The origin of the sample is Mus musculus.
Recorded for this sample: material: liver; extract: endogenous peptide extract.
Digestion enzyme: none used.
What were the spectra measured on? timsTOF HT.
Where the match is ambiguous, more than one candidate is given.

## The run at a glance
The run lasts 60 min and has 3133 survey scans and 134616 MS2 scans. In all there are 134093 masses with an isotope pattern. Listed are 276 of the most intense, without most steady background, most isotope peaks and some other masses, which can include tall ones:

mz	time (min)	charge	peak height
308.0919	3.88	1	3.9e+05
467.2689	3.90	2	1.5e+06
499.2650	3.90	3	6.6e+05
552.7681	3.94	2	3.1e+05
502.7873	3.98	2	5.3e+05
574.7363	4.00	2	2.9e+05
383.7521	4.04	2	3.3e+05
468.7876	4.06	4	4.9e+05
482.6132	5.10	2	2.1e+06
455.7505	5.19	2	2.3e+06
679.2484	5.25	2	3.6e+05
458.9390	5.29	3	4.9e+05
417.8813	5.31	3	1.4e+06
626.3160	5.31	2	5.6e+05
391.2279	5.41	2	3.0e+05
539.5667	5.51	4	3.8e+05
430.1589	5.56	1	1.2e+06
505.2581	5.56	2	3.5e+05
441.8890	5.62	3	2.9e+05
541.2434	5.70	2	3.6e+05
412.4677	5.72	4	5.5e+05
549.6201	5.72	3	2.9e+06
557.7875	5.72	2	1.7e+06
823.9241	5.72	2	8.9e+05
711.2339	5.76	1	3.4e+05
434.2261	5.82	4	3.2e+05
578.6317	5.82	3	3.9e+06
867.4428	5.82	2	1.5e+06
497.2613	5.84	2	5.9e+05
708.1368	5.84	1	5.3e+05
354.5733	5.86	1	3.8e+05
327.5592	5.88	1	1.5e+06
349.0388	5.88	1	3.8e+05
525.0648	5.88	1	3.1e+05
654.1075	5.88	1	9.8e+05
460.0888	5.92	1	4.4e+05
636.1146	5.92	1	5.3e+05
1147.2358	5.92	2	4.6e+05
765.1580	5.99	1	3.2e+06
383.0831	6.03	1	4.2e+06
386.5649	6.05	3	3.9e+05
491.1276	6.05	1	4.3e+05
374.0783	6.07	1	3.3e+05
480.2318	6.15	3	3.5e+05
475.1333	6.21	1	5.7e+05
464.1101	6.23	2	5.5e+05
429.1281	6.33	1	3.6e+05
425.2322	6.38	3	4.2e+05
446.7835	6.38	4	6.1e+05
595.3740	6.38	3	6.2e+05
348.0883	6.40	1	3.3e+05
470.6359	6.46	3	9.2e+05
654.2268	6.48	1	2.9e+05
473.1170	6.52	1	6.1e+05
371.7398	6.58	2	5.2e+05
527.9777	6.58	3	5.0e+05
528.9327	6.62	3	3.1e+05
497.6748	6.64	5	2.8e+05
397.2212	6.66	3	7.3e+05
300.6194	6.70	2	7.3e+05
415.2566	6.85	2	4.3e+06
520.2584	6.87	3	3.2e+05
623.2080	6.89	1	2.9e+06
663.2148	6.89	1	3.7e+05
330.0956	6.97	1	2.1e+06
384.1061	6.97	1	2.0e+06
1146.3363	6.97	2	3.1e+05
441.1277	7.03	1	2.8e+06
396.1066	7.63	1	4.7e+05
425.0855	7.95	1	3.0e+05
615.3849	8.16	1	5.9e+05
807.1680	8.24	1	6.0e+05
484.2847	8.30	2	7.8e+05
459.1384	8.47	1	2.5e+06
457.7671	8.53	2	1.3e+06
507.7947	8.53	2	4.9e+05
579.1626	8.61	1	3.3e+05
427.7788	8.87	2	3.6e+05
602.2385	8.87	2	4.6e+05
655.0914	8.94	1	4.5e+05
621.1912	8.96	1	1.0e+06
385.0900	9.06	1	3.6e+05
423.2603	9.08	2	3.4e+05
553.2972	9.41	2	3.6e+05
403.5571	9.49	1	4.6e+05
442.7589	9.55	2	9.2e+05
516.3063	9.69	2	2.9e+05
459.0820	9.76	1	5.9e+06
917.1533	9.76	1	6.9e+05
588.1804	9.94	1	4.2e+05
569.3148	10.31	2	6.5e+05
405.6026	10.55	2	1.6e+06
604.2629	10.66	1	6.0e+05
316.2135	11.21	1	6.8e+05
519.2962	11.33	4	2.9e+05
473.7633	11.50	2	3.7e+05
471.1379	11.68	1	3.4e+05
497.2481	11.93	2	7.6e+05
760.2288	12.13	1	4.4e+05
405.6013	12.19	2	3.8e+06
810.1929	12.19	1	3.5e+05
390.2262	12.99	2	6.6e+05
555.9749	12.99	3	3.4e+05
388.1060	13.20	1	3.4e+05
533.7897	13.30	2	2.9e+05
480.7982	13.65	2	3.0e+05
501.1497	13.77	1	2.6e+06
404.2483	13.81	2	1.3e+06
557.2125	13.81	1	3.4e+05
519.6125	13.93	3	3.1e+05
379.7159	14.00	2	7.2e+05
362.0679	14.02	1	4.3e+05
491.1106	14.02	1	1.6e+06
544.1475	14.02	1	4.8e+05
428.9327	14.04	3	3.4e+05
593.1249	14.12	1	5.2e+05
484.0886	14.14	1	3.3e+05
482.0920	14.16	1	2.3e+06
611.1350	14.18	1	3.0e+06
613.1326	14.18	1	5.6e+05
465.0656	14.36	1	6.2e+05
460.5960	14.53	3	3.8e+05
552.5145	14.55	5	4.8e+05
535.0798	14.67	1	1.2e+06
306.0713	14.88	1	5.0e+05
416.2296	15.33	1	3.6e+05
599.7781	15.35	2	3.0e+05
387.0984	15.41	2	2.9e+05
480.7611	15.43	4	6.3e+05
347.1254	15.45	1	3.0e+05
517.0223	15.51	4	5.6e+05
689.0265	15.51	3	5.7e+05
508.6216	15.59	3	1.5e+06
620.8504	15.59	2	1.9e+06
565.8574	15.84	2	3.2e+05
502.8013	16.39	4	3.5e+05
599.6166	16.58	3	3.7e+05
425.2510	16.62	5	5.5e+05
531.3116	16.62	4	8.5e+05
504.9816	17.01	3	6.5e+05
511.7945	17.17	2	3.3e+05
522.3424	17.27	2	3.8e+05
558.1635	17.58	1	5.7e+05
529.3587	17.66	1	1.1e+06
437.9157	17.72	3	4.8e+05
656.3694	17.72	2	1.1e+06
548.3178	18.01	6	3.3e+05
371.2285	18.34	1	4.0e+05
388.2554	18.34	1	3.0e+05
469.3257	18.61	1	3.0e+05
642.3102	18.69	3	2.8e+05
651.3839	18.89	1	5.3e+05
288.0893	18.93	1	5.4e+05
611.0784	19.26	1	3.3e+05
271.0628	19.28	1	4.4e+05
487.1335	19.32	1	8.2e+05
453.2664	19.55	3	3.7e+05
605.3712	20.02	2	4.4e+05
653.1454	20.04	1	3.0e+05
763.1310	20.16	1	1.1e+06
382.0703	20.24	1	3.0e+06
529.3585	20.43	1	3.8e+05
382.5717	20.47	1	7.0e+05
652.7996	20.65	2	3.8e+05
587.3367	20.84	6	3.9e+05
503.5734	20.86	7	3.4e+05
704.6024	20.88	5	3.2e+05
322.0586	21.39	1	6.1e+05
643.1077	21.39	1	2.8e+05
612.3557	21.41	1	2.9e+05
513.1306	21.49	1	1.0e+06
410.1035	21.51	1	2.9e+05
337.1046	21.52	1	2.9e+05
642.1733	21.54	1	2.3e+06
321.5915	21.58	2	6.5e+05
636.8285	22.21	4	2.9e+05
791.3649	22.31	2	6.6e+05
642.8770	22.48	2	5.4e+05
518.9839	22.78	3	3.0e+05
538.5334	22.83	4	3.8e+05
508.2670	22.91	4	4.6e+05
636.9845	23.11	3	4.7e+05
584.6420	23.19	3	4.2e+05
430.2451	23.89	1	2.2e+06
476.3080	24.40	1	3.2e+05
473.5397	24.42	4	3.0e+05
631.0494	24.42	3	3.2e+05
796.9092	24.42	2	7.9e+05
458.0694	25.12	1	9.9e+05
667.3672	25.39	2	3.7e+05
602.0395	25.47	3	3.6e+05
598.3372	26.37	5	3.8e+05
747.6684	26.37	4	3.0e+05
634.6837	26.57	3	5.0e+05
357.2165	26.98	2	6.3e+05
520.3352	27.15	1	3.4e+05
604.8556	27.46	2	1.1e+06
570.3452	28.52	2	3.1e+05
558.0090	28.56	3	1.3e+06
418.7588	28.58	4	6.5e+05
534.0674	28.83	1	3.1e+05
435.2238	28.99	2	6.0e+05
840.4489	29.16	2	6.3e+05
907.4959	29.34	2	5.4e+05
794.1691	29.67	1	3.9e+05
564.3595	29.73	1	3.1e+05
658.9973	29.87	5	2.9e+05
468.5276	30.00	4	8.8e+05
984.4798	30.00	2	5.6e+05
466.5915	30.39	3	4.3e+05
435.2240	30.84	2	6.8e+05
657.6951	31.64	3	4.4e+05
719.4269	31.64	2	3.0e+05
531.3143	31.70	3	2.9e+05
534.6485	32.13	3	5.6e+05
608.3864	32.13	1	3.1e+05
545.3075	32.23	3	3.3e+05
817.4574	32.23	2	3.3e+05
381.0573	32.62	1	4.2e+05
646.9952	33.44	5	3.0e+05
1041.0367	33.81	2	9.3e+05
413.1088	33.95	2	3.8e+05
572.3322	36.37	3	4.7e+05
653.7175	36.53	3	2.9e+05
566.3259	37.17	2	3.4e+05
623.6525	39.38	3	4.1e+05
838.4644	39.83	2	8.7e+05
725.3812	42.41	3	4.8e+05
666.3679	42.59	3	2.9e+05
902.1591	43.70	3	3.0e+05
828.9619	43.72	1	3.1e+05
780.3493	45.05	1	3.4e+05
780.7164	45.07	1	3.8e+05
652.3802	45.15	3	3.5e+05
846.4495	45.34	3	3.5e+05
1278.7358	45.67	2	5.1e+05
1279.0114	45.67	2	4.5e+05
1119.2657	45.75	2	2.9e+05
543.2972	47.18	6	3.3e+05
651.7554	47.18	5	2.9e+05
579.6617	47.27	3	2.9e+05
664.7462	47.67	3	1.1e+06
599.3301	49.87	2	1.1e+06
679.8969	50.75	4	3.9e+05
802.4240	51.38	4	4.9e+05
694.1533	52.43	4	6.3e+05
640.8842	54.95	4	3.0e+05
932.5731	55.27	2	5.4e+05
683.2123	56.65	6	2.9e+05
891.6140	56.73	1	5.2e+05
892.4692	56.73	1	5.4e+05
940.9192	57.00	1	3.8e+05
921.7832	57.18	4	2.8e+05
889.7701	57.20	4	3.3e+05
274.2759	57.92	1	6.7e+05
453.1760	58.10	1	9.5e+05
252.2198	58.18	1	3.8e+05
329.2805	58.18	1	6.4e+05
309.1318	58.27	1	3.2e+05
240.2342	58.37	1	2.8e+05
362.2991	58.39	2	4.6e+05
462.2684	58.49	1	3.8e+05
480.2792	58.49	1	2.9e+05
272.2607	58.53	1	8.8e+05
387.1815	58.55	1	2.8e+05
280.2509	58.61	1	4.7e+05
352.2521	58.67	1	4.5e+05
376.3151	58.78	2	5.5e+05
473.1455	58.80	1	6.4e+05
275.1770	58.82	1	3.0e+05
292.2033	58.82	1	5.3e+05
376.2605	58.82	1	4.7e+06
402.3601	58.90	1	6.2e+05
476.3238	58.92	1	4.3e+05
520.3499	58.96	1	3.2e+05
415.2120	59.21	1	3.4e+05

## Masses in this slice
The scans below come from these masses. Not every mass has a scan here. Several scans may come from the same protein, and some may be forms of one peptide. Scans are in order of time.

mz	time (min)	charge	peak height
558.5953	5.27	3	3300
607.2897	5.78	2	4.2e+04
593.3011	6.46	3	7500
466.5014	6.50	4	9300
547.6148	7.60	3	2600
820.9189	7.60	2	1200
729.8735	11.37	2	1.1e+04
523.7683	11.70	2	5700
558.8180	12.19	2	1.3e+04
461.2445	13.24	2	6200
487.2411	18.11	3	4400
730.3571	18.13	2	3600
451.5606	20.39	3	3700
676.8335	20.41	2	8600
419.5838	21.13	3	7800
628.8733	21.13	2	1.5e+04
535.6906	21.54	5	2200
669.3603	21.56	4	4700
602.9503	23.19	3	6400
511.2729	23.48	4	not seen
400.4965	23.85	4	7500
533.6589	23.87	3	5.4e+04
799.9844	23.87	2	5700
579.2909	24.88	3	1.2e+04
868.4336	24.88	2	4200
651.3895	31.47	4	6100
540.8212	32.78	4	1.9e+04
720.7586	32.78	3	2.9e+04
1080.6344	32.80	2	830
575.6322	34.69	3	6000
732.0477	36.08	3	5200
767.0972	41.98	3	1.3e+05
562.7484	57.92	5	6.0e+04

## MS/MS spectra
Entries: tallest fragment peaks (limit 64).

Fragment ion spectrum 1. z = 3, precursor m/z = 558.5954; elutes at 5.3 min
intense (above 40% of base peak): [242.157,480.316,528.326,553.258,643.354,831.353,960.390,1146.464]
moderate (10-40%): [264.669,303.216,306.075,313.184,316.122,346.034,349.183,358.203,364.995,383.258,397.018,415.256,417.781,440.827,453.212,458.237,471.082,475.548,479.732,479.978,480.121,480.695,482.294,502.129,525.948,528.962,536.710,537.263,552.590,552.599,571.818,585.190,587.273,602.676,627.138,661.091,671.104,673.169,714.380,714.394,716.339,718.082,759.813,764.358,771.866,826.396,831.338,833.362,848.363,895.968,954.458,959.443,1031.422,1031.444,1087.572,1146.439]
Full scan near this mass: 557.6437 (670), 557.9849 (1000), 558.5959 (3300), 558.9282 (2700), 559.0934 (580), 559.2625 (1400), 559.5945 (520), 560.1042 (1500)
Peak assignments: y4 = 528.326; y4 2+ = 264.669; y5 = 643.354; y6 = 714.394; y8 2+ = 479.732; b4 = 458.237; b5 = 587.273; b7 = 831.353; b8 = 960.390; b8 2+ = 480.695; b9 = 1031.422; b10 = 1146.464; b13 2+ = 764.358; y6-NH3 2+ = 349.183; y7-NH3 = 826.396; p-H2O 3+ = 552.590
Match: RTAEEEDEADPKRQ (confidence 0.99)

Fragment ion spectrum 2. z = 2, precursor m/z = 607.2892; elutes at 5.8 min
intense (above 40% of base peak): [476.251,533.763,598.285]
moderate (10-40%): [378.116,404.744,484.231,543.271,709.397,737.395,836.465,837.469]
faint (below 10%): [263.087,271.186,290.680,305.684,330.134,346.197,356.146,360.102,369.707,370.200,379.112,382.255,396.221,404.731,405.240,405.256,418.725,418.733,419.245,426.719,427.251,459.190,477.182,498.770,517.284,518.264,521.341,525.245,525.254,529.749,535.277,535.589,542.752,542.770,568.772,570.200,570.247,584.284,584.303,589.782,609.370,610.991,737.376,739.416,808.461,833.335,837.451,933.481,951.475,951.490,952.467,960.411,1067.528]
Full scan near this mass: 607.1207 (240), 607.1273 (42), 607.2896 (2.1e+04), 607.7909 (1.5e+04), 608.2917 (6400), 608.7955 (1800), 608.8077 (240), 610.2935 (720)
Peak assignments: y2 = 263.087; y3 = 378.116; y4 = 477.182; y8 = 960.411; b3 = 382.255; b6 = 737.395; b7 = 836.465; b7 2+ = 418.733; b8 = 951.490; b8 2+ = 476.251; b9 2+ = 533.763; y3-H2O = 360.102; b8-H2O = 933.481; b9-NH3 2+ = 525.245; a6 = 709.397; p-H2O 2+ = 598.285; internal-PEE = 356.146; b7 M+1 = 837.469
Match: PRKPEEVDDE (confidence 0.99)

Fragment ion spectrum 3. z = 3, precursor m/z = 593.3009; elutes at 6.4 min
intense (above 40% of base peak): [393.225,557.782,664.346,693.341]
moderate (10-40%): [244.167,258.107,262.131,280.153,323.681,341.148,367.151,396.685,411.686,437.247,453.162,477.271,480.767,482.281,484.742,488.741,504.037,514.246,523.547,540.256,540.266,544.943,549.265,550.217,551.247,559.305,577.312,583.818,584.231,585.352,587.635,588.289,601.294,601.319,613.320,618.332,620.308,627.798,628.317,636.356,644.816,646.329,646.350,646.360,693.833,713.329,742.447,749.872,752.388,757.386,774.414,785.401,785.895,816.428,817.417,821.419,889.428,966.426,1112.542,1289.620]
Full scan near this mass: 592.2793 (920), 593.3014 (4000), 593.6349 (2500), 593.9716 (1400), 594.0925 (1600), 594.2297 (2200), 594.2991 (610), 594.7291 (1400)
Peak assignments: y5 = 646.350; y5 2+ = 323.681; y6 = 774.414; y7 = 889.428; y9 2+ = 557.782; y10 2+ = 601.294; y11 2+ = 644.816; y12 2+ = 693.341; y13 2+ = 749.872; y14 2+ = 785.401; b4 = 393.225; b6 = 577.312; b7 = 664.346; b14 2+ = 752.388; b15 2+ = 816.428; y2-NH3 = 258.107; y6-NH3 = 757.386; y9-NH3 2+ = 549.265; b3-H2O = 262.131; b6-H2O = 559.305; b6-H2O 2+ = 280.153; b7-H2O = 646.329; p-NH3 3+ = 587.635; internal-PQD = 341.148; internal-PQDQD = 584.231
Match: HAALPSSPQDQDKKQQ (confidence 0.99)

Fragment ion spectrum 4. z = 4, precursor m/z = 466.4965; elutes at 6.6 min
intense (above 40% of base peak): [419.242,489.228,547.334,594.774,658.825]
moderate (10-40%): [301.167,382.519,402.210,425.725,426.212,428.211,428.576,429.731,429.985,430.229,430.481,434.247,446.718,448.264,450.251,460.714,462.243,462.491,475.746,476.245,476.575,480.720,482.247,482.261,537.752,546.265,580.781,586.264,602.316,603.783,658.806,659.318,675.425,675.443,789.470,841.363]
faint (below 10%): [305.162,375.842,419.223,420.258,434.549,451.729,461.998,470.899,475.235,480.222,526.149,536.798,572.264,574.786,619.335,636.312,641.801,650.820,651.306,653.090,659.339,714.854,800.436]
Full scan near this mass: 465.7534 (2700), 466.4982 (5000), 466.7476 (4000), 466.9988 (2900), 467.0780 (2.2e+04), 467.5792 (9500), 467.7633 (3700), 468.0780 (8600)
Peak assignments: y3 = 419.242; y4 = 547.334; y5 = 675.425; y6 = 789.470; y9 2+ = 536.798; b7 2+ = 460.714; b8 2+ = 489.228; b9 2+ = 537.752; b10 2+ = 594.774; b11 2+ = 658.825; b12 3+ = 482.247; y2-NH3 = 305.162; y3-NH3 = 402.210; b8-H2O 2+ = 480.222; b8-NH3 2+ = 480.720; b10-NH3 2+ = 586.264; p-H2O 4+ = 461.998; p-NH3 4+ = 462.243; p-NH3 4+ M+1 = 462.491
Match: RGREEYEGPNKKPRF (confidence 0.99)

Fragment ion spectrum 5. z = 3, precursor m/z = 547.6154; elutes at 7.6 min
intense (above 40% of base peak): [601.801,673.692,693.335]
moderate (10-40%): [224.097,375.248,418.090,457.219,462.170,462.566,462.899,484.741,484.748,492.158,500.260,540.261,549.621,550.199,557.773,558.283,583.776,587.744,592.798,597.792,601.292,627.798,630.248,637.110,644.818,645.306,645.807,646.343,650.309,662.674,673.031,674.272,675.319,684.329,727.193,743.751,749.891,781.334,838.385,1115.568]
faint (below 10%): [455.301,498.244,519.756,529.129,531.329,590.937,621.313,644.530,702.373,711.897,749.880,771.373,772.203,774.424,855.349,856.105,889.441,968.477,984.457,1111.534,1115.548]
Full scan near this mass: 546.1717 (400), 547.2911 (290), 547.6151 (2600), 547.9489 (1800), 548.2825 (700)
Relative to scan 3, this peptide measures about 137.06 Da lighter. The peaks in common include scan 3's y5, y6, y7, y9 2+, y10 2+, y11 2+, y12 2+ and y13 2+.
Peak assignments: y4 = 531.329; y5 = 646.343; y6 = 774.424; y7 = 889.441; y9 2+ = 557.773; y10 2+ = 601.292; y11 2+ = 644.818; y12 2+ = 693.335; y13 2+ = 749.880; y13 3+ = 500.260; y12-H2O 2+ = 684.329
Match: AALPSSPQDQDKKQQ (confidence 0.99)

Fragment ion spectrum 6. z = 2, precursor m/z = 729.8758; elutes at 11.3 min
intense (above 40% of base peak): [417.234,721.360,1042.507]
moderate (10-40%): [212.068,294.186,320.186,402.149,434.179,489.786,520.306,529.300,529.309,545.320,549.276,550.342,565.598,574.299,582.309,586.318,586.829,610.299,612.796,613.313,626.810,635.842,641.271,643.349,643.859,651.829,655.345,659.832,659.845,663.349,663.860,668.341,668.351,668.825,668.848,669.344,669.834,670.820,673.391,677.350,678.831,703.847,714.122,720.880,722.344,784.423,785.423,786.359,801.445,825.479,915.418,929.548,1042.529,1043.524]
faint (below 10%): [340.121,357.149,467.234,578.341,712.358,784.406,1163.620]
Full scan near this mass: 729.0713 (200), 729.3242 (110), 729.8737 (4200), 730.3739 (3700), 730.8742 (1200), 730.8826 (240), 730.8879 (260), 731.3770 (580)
Peak assignments: y3 = 320.186; y4 = 417.234; y5 = 545.320; y6 = 673.391; y7 = 801.445; y8 = 929.548; y9 2+ = 529.300; y10 2+ = 586.318; y11 2+ = 643.349; b3 = 402.149; b6 = 786.359; b8 = 1042.507; b11 2+ = 677.350; y7-NH3 = 784.423; y9-H2O 2+ = 520.306; b5-NH3 = 641.271; b11-H2O 2+ = 668.341; b11-NH3 2+ = 668.848; p-H2O 2+ = 720.880; p-NH3 2+ = 721.360; internal-NNQ = 357.149
Match: (+42.01)-MNNQKQQKPTLS (confidence 0.99)

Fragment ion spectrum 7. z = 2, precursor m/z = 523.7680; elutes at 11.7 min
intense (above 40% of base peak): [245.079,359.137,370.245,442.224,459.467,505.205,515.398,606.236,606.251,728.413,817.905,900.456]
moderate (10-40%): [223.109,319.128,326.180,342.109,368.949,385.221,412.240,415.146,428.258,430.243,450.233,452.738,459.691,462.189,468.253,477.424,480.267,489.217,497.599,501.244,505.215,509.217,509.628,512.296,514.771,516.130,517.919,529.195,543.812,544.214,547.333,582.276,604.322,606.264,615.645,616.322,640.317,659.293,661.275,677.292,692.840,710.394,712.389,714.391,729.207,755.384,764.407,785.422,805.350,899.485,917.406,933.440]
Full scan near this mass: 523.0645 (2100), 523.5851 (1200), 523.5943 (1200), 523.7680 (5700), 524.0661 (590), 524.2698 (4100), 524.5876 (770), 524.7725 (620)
Peak assignments: y3 = 319.128; y4 = 505.205; y5 = 606.251; y6 = 677.292; y7 = 805.350; y8 = 933.440; b3 = 370.245; b6 = 728.413; b7 = 785.422; b8 = 899.485; b8 2+ = 450.233; y2-NH3 = 245.079; b6-H2O = 710.394; p-H2O 2+ = 514.771
Match: LKQATWGNE (confidence 0.99)

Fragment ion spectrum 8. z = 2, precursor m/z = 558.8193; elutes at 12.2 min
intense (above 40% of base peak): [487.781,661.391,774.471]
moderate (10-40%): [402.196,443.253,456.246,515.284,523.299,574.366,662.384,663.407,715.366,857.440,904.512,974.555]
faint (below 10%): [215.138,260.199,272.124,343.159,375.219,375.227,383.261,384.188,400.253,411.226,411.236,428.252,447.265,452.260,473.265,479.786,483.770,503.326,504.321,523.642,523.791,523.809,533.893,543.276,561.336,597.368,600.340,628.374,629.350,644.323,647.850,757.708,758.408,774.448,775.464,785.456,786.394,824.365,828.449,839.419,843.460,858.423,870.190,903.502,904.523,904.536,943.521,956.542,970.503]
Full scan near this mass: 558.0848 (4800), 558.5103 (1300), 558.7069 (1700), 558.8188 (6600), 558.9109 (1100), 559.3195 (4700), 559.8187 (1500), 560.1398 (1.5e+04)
Peak assignments: y2 = 260.199; y3 = 375.227; y4 = 503.326; y5 = 574.366; y6 = 661.391; y7 = 774.471; y8 = 903.502; y8 2+ = 452.260; y9 = 974.555; y9 2+ = 487.781; y10 2+ = 523.299; b4 = 343.159; b5 = 456.246; b6 = 543.276; b9 = 857.440; b10 = 970.503; y8-H2O 2+ = 443.253; y9-H2O = 956.542; b9-H2O = 839.419; a5 = 428.252; a6 = 515.284; internal-AAE = 272.124
Match: AAAELSAKDLK (confidence 0.99)

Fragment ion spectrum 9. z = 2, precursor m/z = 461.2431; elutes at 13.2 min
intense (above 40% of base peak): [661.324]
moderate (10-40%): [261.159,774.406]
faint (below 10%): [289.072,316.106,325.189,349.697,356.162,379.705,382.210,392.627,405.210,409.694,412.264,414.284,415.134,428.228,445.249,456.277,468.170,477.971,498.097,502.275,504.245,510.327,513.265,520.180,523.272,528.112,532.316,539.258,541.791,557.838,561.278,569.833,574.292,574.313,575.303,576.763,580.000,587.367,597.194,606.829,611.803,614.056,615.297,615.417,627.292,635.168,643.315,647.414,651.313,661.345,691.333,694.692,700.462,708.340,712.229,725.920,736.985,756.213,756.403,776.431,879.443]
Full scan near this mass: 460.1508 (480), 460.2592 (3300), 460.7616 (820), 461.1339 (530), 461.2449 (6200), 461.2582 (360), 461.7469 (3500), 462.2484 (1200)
Peak assignments: y4 = 445.249; y7 = 774.406; b2 = 261.159; b5 = 574.292; b6 = 661.324; b6-H2O = 643.315
Match: FLSEPSKN (confidence 0.85) / FIDWVLE (confidence 0.05)
Different peptides fit this precursor.

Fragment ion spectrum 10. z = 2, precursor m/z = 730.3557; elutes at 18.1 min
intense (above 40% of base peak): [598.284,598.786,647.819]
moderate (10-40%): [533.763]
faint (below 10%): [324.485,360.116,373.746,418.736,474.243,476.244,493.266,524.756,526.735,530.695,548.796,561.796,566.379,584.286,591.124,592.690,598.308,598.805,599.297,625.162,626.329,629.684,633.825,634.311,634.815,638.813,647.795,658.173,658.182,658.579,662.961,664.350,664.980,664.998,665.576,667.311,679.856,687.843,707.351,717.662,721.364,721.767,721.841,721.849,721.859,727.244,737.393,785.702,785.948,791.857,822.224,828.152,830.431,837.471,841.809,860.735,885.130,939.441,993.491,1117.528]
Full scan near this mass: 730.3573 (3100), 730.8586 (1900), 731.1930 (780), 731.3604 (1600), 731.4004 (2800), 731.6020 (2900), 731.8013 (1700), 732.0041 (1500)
Relative to scan 2, this peptide measures about 246.13 Da heavier. The peaks in common include scan 2's b6, b7 2+, b8 2+ and b9 2+.
Peak assignments: b6 = 737.393; b7 2+ = 418.736; b8 2+ = 476.244; b9 2+ = 533.763; b10 2+ = 598.284; b11 2+ = 647.819; b9-H2O 2+ = 524.756; b11-H2O 2+ = 638.813; p-NH3 2+ = 721.841; b10 2+ M+1 = 598.786
Match: PRKPEEVDDEVF (confidence 0.99)

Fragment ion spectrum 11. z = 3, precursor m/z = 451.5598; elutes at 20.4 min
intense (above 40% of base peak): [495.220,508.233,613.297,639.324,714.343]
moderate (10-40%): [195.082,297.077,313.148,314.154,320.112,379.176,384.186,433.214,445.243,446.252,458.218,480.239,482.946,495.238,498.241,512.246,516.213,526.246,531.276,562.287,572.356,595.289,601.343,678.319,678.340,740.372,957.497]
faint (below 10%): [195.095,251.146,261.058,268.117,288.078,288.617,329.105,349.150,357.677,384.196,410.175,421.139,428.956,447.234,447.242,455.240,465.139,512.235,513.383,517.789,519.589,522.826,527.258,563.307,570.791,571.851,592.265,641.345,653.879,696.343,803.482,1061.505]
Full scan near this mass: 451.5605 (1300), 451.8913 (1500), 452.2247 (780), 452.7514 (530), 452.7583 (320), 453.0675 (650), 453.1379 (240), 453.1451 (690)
Peak assignments: y3 = 384.186; y4 = 512.246; y5 = 613.297; y6 = 714.343; y6 2+ = 357.677; y9 = 1061.505; y9 2+ = 531.276; b4 = 379.176; b5 = 526.246; b6 = 639.324; b7 = 740.372; y4-NH3 = 495.220; y5-H2O = 595.289; y6-H2O = 696.343; y10-H2O 2+ = 570.791; b5-H2O = 508.233; internal-PSFL = 445.243
Match: GHPSFLTTQDIH (confidence 0.99)

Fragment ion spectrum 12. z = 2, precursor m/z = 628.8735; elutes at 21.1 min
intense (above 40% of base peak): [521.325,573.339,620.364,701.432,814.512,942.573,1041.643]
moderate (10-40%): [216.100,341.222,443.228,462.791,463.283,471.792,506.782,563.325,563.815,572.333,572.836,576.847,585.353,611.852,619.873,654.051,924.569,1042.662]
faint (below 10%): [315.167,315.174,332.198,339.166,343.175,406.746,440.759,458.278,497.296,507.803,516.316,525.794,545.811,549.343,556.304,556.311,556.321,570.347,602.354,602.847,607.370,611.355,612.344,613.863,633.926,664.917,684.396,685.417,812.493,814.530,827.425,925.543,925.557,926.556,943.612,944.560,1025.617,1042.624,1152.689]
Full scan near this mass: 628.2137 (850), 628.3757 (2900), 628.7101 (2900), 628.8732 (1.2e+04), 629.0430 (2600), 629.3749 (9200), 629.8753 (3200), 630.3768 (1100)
Peak assignments: y4 = 516.316; y5 = 573.339; y6 = 701.432; y7 = 814.512; y8 = 942.573; y8 2+ = 471.792; y9 = 1041.643; y9 2+ = 521.325; y10 2+ = 585.353; b2 = 216.100; b3 = 315.167; b4 = 443.228; b5 = 556.311; b6 = 684.396; b9 2+ = 506.782; b10 2+ = 563.325; y8-H2O = 924.569; y8-NH3 = 925.543; y8-H2O 2+ = 462.791; y8-NH3 2+ = 463.283; y10-NH3 = 1152.689; y10-NH3 2+ = 576.847; b8-NH3 2+ = 440.759; p-H2O 2+ = 619.873; p-NH3 2+ = 620.364; internal-VQL = 341.222
Match: SQVQLKGRDLL (confidence 0.99)

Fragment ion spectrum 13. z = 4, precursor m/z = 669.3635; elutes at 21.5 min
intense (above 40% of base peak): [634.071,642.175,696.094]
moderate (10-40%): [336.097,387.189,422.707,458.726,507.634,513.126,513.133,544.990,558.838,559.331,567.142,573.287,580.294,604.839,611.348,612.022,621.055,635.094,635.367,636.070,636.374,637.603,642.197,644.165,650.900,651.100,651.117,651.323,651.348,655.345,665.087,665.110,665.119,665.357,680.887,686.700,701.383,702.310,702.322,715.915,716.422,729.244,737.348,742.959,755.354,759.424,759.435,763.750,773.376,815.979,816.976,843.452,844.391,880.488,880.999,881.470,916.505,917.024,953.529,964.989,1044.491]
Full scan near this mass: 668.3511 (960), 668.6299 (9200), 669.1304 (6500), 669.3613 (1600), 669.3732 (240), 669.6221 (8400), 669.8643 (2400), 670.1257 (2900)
Peak assignments: y9 2+ = 558.838; y12 2+ = 715.915; y13 2+ = 759.435; y14 2+ = 815.979; y15 2+ = 880.488; y19 3+ = 701.383; y22 4+ = 604.839; b3 = 387.189; b5 = 573.287; b6 = 702.322; b7 = 773.376; b8 = 844.391; b8 2+ = 422.707; b10 = 1044.491; b18 2+ = 964.989; b7-H2O = 755.354; p-NH3 4+ = 665.110; p-NH3 4+ M+1 = 665.357; y12 2+ M+1 = 716.422
Match: (+42.01)-SEKSVEAAAELSAKDLKEKKDKVE (confidence 0.90)

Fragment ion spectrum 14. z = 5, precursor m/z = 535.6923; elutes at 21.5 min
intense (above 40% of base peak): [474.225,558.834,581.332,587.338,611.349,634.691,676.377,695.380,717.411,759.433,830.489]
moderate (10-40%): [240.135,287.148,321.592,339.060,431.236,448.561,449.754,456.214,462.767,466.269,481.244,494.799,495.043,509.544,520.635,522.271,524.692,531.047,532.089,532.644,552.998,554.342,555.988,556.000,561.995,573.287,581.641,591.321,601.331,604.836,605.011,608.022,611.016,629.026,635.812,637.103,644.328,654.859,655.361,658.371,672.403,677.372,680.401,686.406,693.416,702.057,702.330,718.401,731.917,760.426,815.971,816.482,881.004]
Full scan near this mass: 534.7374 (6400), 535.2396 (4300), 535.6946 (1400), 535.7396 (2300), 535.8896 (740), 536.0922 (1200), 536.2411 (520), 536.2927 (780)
Same neutral mass as scan 13, at another charge and at about the same time. The peaks in common include scan 13's b5, b6, y9 2+, y13 2+ and y14 2+.
Peak assignments: y9 2+ = 558.834; y11 2+ = 680.401; y13 2+ = 759.433; y14 2+ = 815.971; y15 3+ = 587.338; y16 3+ = 611.016; y17 3+ = 634.691; y18 3+ = 658.371; b4 = 474.225; b5 = 573.287; b5 2+ = 287.148; b6 = 702.330; y5-NH3 = 601.331; b4-H2O = 456.214; p-H2O 5+ = 532.089
Match: (+42.01)-SEKSVEAAAELSAKDLKEKKDKVE (confidence 0.90)
Probable co-eluting peptide: NVRALYIKSTMGKPQRLY, 4+, precursor 535.31. Ions: b5 = 554.342; y5 = 676.377; b6 = 717.411; b7 = 830.489

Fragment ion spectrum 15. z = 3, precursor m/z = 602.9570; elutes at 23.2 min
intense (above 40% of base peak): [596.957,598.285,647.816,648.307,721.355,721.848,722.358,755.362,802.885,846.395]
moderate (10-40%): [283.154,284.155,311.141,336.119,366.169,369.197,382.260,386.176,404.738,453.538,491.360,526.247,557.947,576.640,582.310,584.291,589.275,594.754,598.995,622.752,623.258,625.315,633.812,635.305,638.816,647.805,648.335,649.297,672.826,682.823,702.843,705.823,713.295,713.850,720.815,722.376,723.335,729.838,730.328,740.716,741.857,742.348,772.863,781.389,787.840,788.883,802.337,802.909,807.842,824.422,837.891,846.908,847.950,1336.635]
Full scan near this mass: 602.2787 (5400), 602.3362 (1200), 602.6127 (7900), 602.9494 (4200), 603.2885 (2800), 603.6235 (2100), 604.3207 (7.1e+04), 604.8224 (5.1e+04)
Peak assignments: y3 = 366.169; b3 = 382.260; b6 2+ = 369.197; b10 2+ = 598.285; b11 2+ = 647.816; b12 2+ = 721.355; b13 2+ = 802.885; b14 2+ = 846.395; y6-H2O = 723.335; y14-NH3 2+ = 846.908; b10-H2O 2+ = 589.275; b11-H2O 2+ = 638.816; b14-NH3 2+ = 837.891; p-H2O 3+ = 596.957
Match: PRKPEEVDDEVFYSP (confidence 0.99)

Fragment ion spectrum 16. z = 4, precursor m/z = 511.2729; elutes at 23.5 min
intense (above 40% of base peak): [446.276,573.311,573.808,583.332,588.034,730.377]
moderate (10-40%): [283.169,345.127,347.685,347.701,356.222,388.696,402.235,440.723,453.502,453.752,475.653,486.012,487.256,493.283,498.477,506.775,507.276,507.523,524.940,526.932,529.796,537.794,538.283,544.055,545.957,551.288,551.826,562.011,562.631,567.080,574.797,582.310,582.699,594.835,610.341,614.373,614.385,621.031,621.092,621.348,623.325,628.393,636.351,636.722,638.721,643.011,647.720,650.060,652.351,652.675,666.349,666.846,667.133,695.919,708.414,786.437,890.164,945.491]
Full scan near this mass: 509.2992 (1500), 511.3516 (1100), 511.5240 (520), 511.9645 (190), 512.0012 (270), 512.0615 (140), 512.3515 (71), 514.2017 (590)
Peak assignments: y4 = 446.276; y5 = 583.332; b9 2+ = 537.794; b10 2+ = 573.311; b11 2+ = 666.349; b12 2+ = 730.377; b12 3+ = 487.256; b16 3+ = 623.325; y5-H2O 2+ = 283.169; y6-NH3 2+ = 347.685; y7-NH3 2+ = 440.723; b6-NH3 = 652.351; p-H2O 4+ = 506.775; b10 2+ M+1 = 573.808; b11 2+ M+1 = 666.846
Match: ARARVDEYLAWQHTGLR (confidence 0.90)

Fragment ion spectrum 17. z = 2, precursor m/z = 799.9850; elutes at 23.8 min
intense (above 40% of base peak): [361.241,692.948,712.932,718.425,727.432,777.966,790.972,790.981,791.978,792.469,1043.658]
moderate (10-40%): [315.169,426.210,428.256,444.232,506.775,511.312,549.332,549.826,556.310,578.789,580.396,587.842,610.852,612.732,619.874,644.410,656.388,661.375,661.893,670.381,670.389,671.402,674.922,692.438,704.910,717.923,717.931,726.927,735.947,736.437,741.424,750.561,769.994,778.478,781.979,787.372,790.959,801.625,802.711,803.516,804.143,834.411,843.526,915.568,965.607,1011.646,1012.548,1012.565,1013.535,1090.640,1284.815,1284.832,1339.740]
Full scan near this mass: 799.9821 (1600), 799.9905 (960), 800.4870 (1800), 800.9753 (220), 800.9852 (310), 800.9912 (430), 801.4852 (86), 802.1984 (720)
Against scan 12, the neutral mass is about 342.22 Da heavier. Shared peaks include that scan's b3, b5 and b9 2+. Shifted by that mass, divided by the ion's charge: scan 12's y5 to 915.568 (y8 here), y6 to 1043.658 (y9 here), y8 to 1284.815 (y11 here), y9 2+ to 692.438 (y12 2+ here).
Peak assignments: y3 = 361.241; y8 = 915.568; y9 = 1043.658; y11 = 1284.815; y12 2+ = 692.438; b3 = 315.169; b5 = 556.310; b7 = 741.424; b9 = 1012.548; b9 2+ = 506.775; b11 2+ = 619.874; b12 2+ = 670.389; b13 2+ = 726.927; b11-H2O 2+ = 610.852; b12-H2O 2+ = 661.375; b13-H2O 2+ = 717.923; b13-NH3 2+ = 718.425; p-H2O 2+ = 790.981
Match: SQVQLKGRDLLTLK (confidence 0.99)

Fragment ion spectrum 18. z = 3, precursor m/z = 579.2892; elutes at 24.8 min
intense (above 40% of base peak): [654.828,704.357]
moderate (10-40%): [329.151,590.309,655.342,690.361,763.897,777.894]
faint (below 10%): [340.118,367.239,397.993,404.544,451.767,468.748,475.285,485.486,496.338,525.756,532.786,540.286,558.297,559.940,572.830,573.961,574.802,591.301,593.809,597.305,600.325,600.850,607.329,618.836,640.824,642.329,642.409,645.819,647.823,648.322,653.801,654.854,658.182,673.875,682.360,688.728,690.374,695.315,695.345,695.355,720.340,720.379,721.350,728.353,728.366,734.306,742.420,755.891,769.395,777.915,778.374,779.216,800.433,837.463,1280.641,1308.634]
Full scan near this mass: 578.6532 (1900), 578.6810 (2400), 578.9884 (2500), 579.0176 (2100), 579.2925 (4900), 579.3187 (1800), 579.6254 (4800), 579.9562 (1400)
Peak assignments: y2 = 329.151; b3 = 367.239; b8 2+ = 475.285; b9 2+ = 532.786; b10 2+ = 590.309; b11 = 1308.634; b11 2+ = 654.828; b12 2+ = 704.357; b13 2+ = 777.894; b11-H2O 2+ = 645.819; b12-H2O 2+ = 695.355; b13-NH3 2+ = 769.395; a11 = 1280.641
Match: LPRKPEEVDDEVFY (confidence 0.99)

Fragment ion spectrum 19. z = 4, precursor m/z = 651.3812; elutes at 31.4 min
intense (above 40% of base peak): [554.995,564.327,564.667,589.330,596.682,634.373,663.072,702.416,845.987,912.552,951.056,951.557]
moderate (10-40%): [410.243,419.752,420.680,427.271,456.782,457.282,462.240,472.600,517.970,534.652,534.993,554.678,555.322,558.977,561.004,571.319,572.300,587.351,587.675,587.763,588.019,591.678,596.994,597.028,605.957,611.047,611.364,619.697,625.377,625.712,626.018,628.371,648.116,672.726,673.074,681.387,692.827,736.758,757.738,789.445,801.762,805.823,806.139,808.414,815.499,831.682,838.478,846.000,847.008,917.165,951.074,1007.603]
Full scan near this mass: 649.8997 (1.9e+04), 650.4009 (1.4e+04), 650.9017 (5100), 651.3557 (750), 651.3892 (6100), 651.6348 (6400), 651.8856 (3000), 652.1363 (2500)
Peak assignments: y6 = 589.330; y7 = 702.416; y8 = 815.499; y9 = 912.552; y9 2+ = 456.782; b13 2+ = 789.445; b14 2+ = 845.987; b14 3+ = 564.327; b15 3+ = 596.682; b16 2+ = 951.056; b16 3+ = 634.373; b17 2+ = 1007.603; y6-H2O = 571.319; y6-NH3 = 572.300; b4-H2O = 410.243; b16 2+ M+1 = 951.557
Match: ADLKFRIKQKGEYLPLLQGKSLG (confidence 0.90)

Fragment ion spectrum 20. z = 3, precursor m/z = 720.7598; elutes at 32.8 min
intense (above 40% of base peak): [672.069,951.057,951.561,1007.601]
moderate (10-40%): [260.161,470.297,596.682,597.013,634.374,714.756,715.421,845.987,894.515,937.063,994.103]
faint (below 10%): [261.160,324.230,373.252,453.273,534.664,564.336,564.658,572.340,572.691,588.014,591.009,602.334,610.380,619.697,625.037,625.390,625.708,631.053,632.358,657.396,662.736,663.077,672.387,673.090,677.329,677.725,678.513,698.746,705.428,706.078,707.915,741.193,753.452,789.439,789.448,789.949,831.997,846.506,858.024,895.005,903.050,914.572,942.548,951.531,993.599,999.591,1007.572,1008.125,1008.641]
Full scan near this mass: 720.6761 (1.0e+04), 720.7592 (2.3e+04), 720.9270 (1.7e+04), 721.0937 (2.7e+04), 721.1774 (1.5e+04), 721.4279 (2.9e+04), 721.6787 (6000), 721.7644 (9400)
Compared with scan 19, this peptide measures about 442.24 Da lighter. Shared peaks include scan 19's b13 2+, b14 2+, b16 2+ and b17 2+.
Peak assignments: y2 = 260.161; y4 = 470.297; y12 2+ = 715.421; b12 2+ = 707.915; b13 2+ = 789.448; b14 2+ = 845.987; b15 2+ = 894.515; b16 2+ = 951.057; b17 2+ = 1007.601; y4-NH3 = 453.273; b16-NH3 2+ = 942.548; p-H2O 3+ = 714.756; internal-LPL = 324.230; b13 2+ M+1 = 789.949; b16 2+ M+1 = 951.561
Match: ADLKFRIKQKGEYLPLLQ (confidence 0.90)

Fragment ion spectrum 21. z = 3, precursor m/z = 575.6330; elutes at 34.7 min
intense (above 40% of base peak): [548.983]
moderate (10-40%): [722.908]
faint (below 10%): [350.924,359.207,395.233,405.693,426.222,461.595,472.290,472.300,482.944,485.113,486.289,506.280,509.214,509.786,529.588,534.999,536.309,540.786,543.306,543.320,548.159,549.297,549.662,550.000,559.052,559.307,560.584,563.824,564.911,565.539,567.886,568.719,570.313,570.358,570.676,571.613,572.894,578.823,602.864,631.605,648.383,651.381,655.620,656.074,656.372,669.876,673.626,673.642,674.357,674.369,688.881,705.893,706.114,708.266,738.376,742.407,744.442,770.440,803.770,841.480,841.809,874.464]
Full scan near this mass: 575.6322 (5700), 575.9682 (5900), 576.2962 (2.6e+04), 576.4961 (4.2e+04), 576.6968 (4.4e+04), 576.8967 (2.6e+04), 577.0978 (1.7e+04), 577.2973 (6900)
Peak assignments: y6 = 674.369; y6-H2O = 656.372; y7-NH3 = 770.440; y8-NH3 = 841.480; b13-NH3 2+ = 674.357
Match: (-17.03)-QAYHSPSLALTLVDNL (confidence 0.45) / other (confidence 0.55)

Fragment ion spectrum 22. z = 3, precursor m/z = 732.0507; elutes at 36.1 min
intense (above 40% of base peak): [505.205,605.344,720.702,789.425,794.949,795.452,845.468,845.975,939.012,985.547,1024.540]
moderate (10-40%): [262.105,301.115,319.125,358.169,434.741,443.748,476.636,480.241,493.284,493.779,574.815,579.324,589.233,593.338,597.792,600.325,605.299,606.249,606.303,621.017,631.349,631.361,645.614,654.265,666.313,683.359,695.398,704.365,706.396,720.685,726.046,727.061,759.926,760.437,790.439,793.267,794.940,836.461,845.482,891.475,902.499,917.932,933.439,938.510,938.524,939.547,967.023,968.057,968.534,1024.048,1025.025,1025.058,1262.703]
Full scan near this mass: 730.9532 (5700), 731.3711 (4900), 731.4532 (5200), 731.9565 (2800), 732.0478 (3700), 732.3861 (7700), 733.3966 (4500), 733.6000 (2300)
Compared with scan 7, this peptide measures about 1147.61 Da heavier. Recurring here: that scan's y3, y4, y5 and y8. Shifted by that mass, divided by the ion's charge: scan 7's b8 2+ to 1024.048 (b18 2+ here).
Peak assignments: y2 = 262.105; y3 = 319.125; y4 = 505.205; y5 = 606.249; y8 = 933.439; y10 2+ = 605.299; b5 = 605.344; b7 = 789.425; b8 2+ = 443.748; b9 = 985.547; b9 2+ = 493.284; b10 2+ = 574.815; b11 2+ = 631.349; b12 2+ = 695.398; b14 2+ = 794.949; b15 2+ = 845.468; b16 2+ = 938.510; b17 2+ = 967.023; b18 2+ = 1024.048; y3-H2O = 301.115; y5-NH3 = 589.233; b8-H2O 2+ = 434.741; b9-NH3 = 968.534; b15-H2O 2+ = 836.461; p-H2O 3+ = 726.046; b14 2+ M+1 = 795.452; b15 2+ M+1 = 845.975
Match: TSRFLPSPVYLKQATWGNE (confidence 0.99)

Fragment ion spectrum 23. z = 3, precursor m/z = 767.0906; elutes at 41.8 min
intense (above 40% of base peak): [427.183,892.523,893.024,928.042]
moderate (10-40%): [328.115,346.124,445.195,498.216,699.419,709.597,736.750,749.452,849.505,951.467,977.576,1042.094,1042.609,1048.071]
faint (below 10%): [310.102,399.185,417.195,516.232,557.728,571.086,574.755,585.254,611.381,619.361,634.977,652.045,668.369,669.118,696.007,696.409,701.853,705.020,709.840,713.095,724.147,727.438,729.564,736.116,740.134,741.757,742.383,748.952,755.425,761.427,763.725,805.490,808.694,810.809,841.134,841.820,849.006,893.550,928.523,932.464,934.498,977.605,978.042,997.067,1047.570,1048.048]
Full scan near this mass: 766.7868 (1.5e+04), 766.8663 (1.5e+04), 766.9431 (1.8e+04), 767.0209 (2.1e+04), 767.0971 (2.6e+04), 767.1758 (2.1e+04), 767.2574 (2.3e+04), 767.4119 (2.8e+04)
Peak assignments: y12 2+ = 699.419; y13 2+ = 748.952; y14 2+ = 805.490; y15 2+ = 849.006; y16 2+ = 892.523; y17 2+ = 928.042; y18 2+ = 977.576; y19 2+ = 1042.094; b3 = 346.124; b4 = 445.195; b5 = 516.232; b3-H2O = 328.115; b4-H2O = 427.183; b5-H2O = 498.216; b6-H2O = 585.254; b14-NH3 2+ = 742.383; b19-NH3 2+ = 1047.570; a4 = 417.195; p-NH3 3+ = 761.427; y16 2+ M+1 = 893.024; b19-NH3 2+ M+1 = 1048.071
Match: ESEVASSLVLERSLNRVQLLG (confidence 0.90)

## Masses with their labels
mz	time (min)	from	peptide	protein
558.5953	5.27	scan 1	RTAEEEDEADPKRQ	Ptms
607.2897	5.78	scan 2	PRKPEEVDDE	Otc
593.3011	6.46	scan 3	HAALPSSPQDQDKKQQ	Tm6sf2
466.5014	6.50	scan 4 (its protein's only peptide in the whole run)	RGREEYEGPNKKPRF	Sfpq (rests on one peptide)
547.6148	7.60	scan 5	AALPSSPQDQDKKQQ	Tm6sf2
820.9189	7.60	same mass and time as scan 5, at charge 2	AALPSSPQDQDKKQQ	Tm6sf2
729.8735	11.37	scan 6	(+42.01)-MNNQKQQKPTLS	Bzw1
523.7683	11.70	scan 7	LKQATWGNE	Gstm6
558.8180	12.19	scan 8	AAAELSAKDLK	Ptms
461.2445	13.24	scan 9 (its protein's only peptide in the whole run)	FLSEPSKN	Slc19a3 (rests on one peptide)
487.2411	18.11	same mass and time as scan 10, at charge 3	PRKPEEVDDEVF	Otc
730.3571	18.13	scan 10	PRKPEEVDDEVF	Otc
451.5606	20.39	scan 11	GHPSFLTTQDIH	Otc
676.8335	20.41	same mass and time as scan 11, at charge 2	GHPSFLTTQDIH	Otc
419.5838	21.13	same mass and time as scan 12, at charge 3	SQVQLKGRDLL	Otc
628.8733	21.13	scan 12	SQVQLKGRDLL	Otc
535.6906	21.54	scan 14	(+42.01)-SEKSVEAAAELSAKDLKEKKDKVE	Ptms
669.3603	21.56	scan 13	(+42.01)-SEKSVEAAAELSAKDLKEKKDKVE	Ptms
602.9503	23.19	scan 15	PRKPEEVDDEVFYSP	Otc
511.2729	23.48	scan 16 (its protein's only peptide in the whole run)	ARARVDEYLAWQHTGLR	Gstt1 (rests on one peptide)
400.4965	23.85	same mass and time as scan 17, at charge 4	SQVQLKGRDLLTLK	Otc
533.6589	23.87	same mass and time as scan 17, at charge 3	SQVQLKGRDLLTLK	Otc
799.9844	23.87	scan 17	SQVQLKGRDLLTLK	Otc
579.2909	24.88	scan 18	LPRKPEEVDDEVFY	Otc
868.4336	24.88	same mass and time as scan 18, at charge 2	LPRKPEEVDDEVFY	Otc
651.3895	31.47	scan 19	ADLKFRIKQKGEYLPLLQGKSLG	Otc
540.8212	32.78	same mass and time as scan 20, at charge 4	ADLKFRIKQKGEYLPLLQ	Otc
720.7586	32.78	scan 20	ADLKFRIKQKGEYLPLLQ	Otc
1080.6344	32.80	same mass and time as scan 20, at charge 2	ADLKFRIKQKGEYLPLLQ	Otc
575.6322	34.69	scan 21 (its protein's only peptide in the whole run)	(-17.03)-QAYHSPSLALTLVDNL (only a guess)	Abca17, if the peptide is right (rests on one peptide)
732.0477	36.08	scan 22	TSRFLPSPVYLKQATWGNE	Gstm6
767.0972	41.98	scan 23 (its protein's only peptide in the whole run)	ESEVASSLVLERSLNRVQLLG	Ssbp1 (rests on one peptide)
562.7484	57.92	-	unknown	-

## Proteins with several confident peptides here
- Scans 1, 8, 13 and 14: 3 peptides of Parathymosin (Ptms, Q9D0J8). These scans cover residues 2-25 and 80-93 of its 101 residues.
- Scans 2, 10, 11, 12, 15, 17, 18, 19 and 20: 9 peptides of Ornithine transcarbamylase, mitochondrial (Otc, P11725). These scans cover residues 33-46, 61-83, 106-117 and 304-319 of its 354 residues.
- Scans 3 and 5: 2 peptides of Transmembrane 6 superfamily member 2 (Tm6sf2, Q8R1J1). These scans cover residues 363-378 of its 378 residues.
- Scans 7 and 22: 2 peptides of Glutathione S-transferase Mu 6 (Gstm6, O35660). These scans cover residues 200-218 of its 218 residues.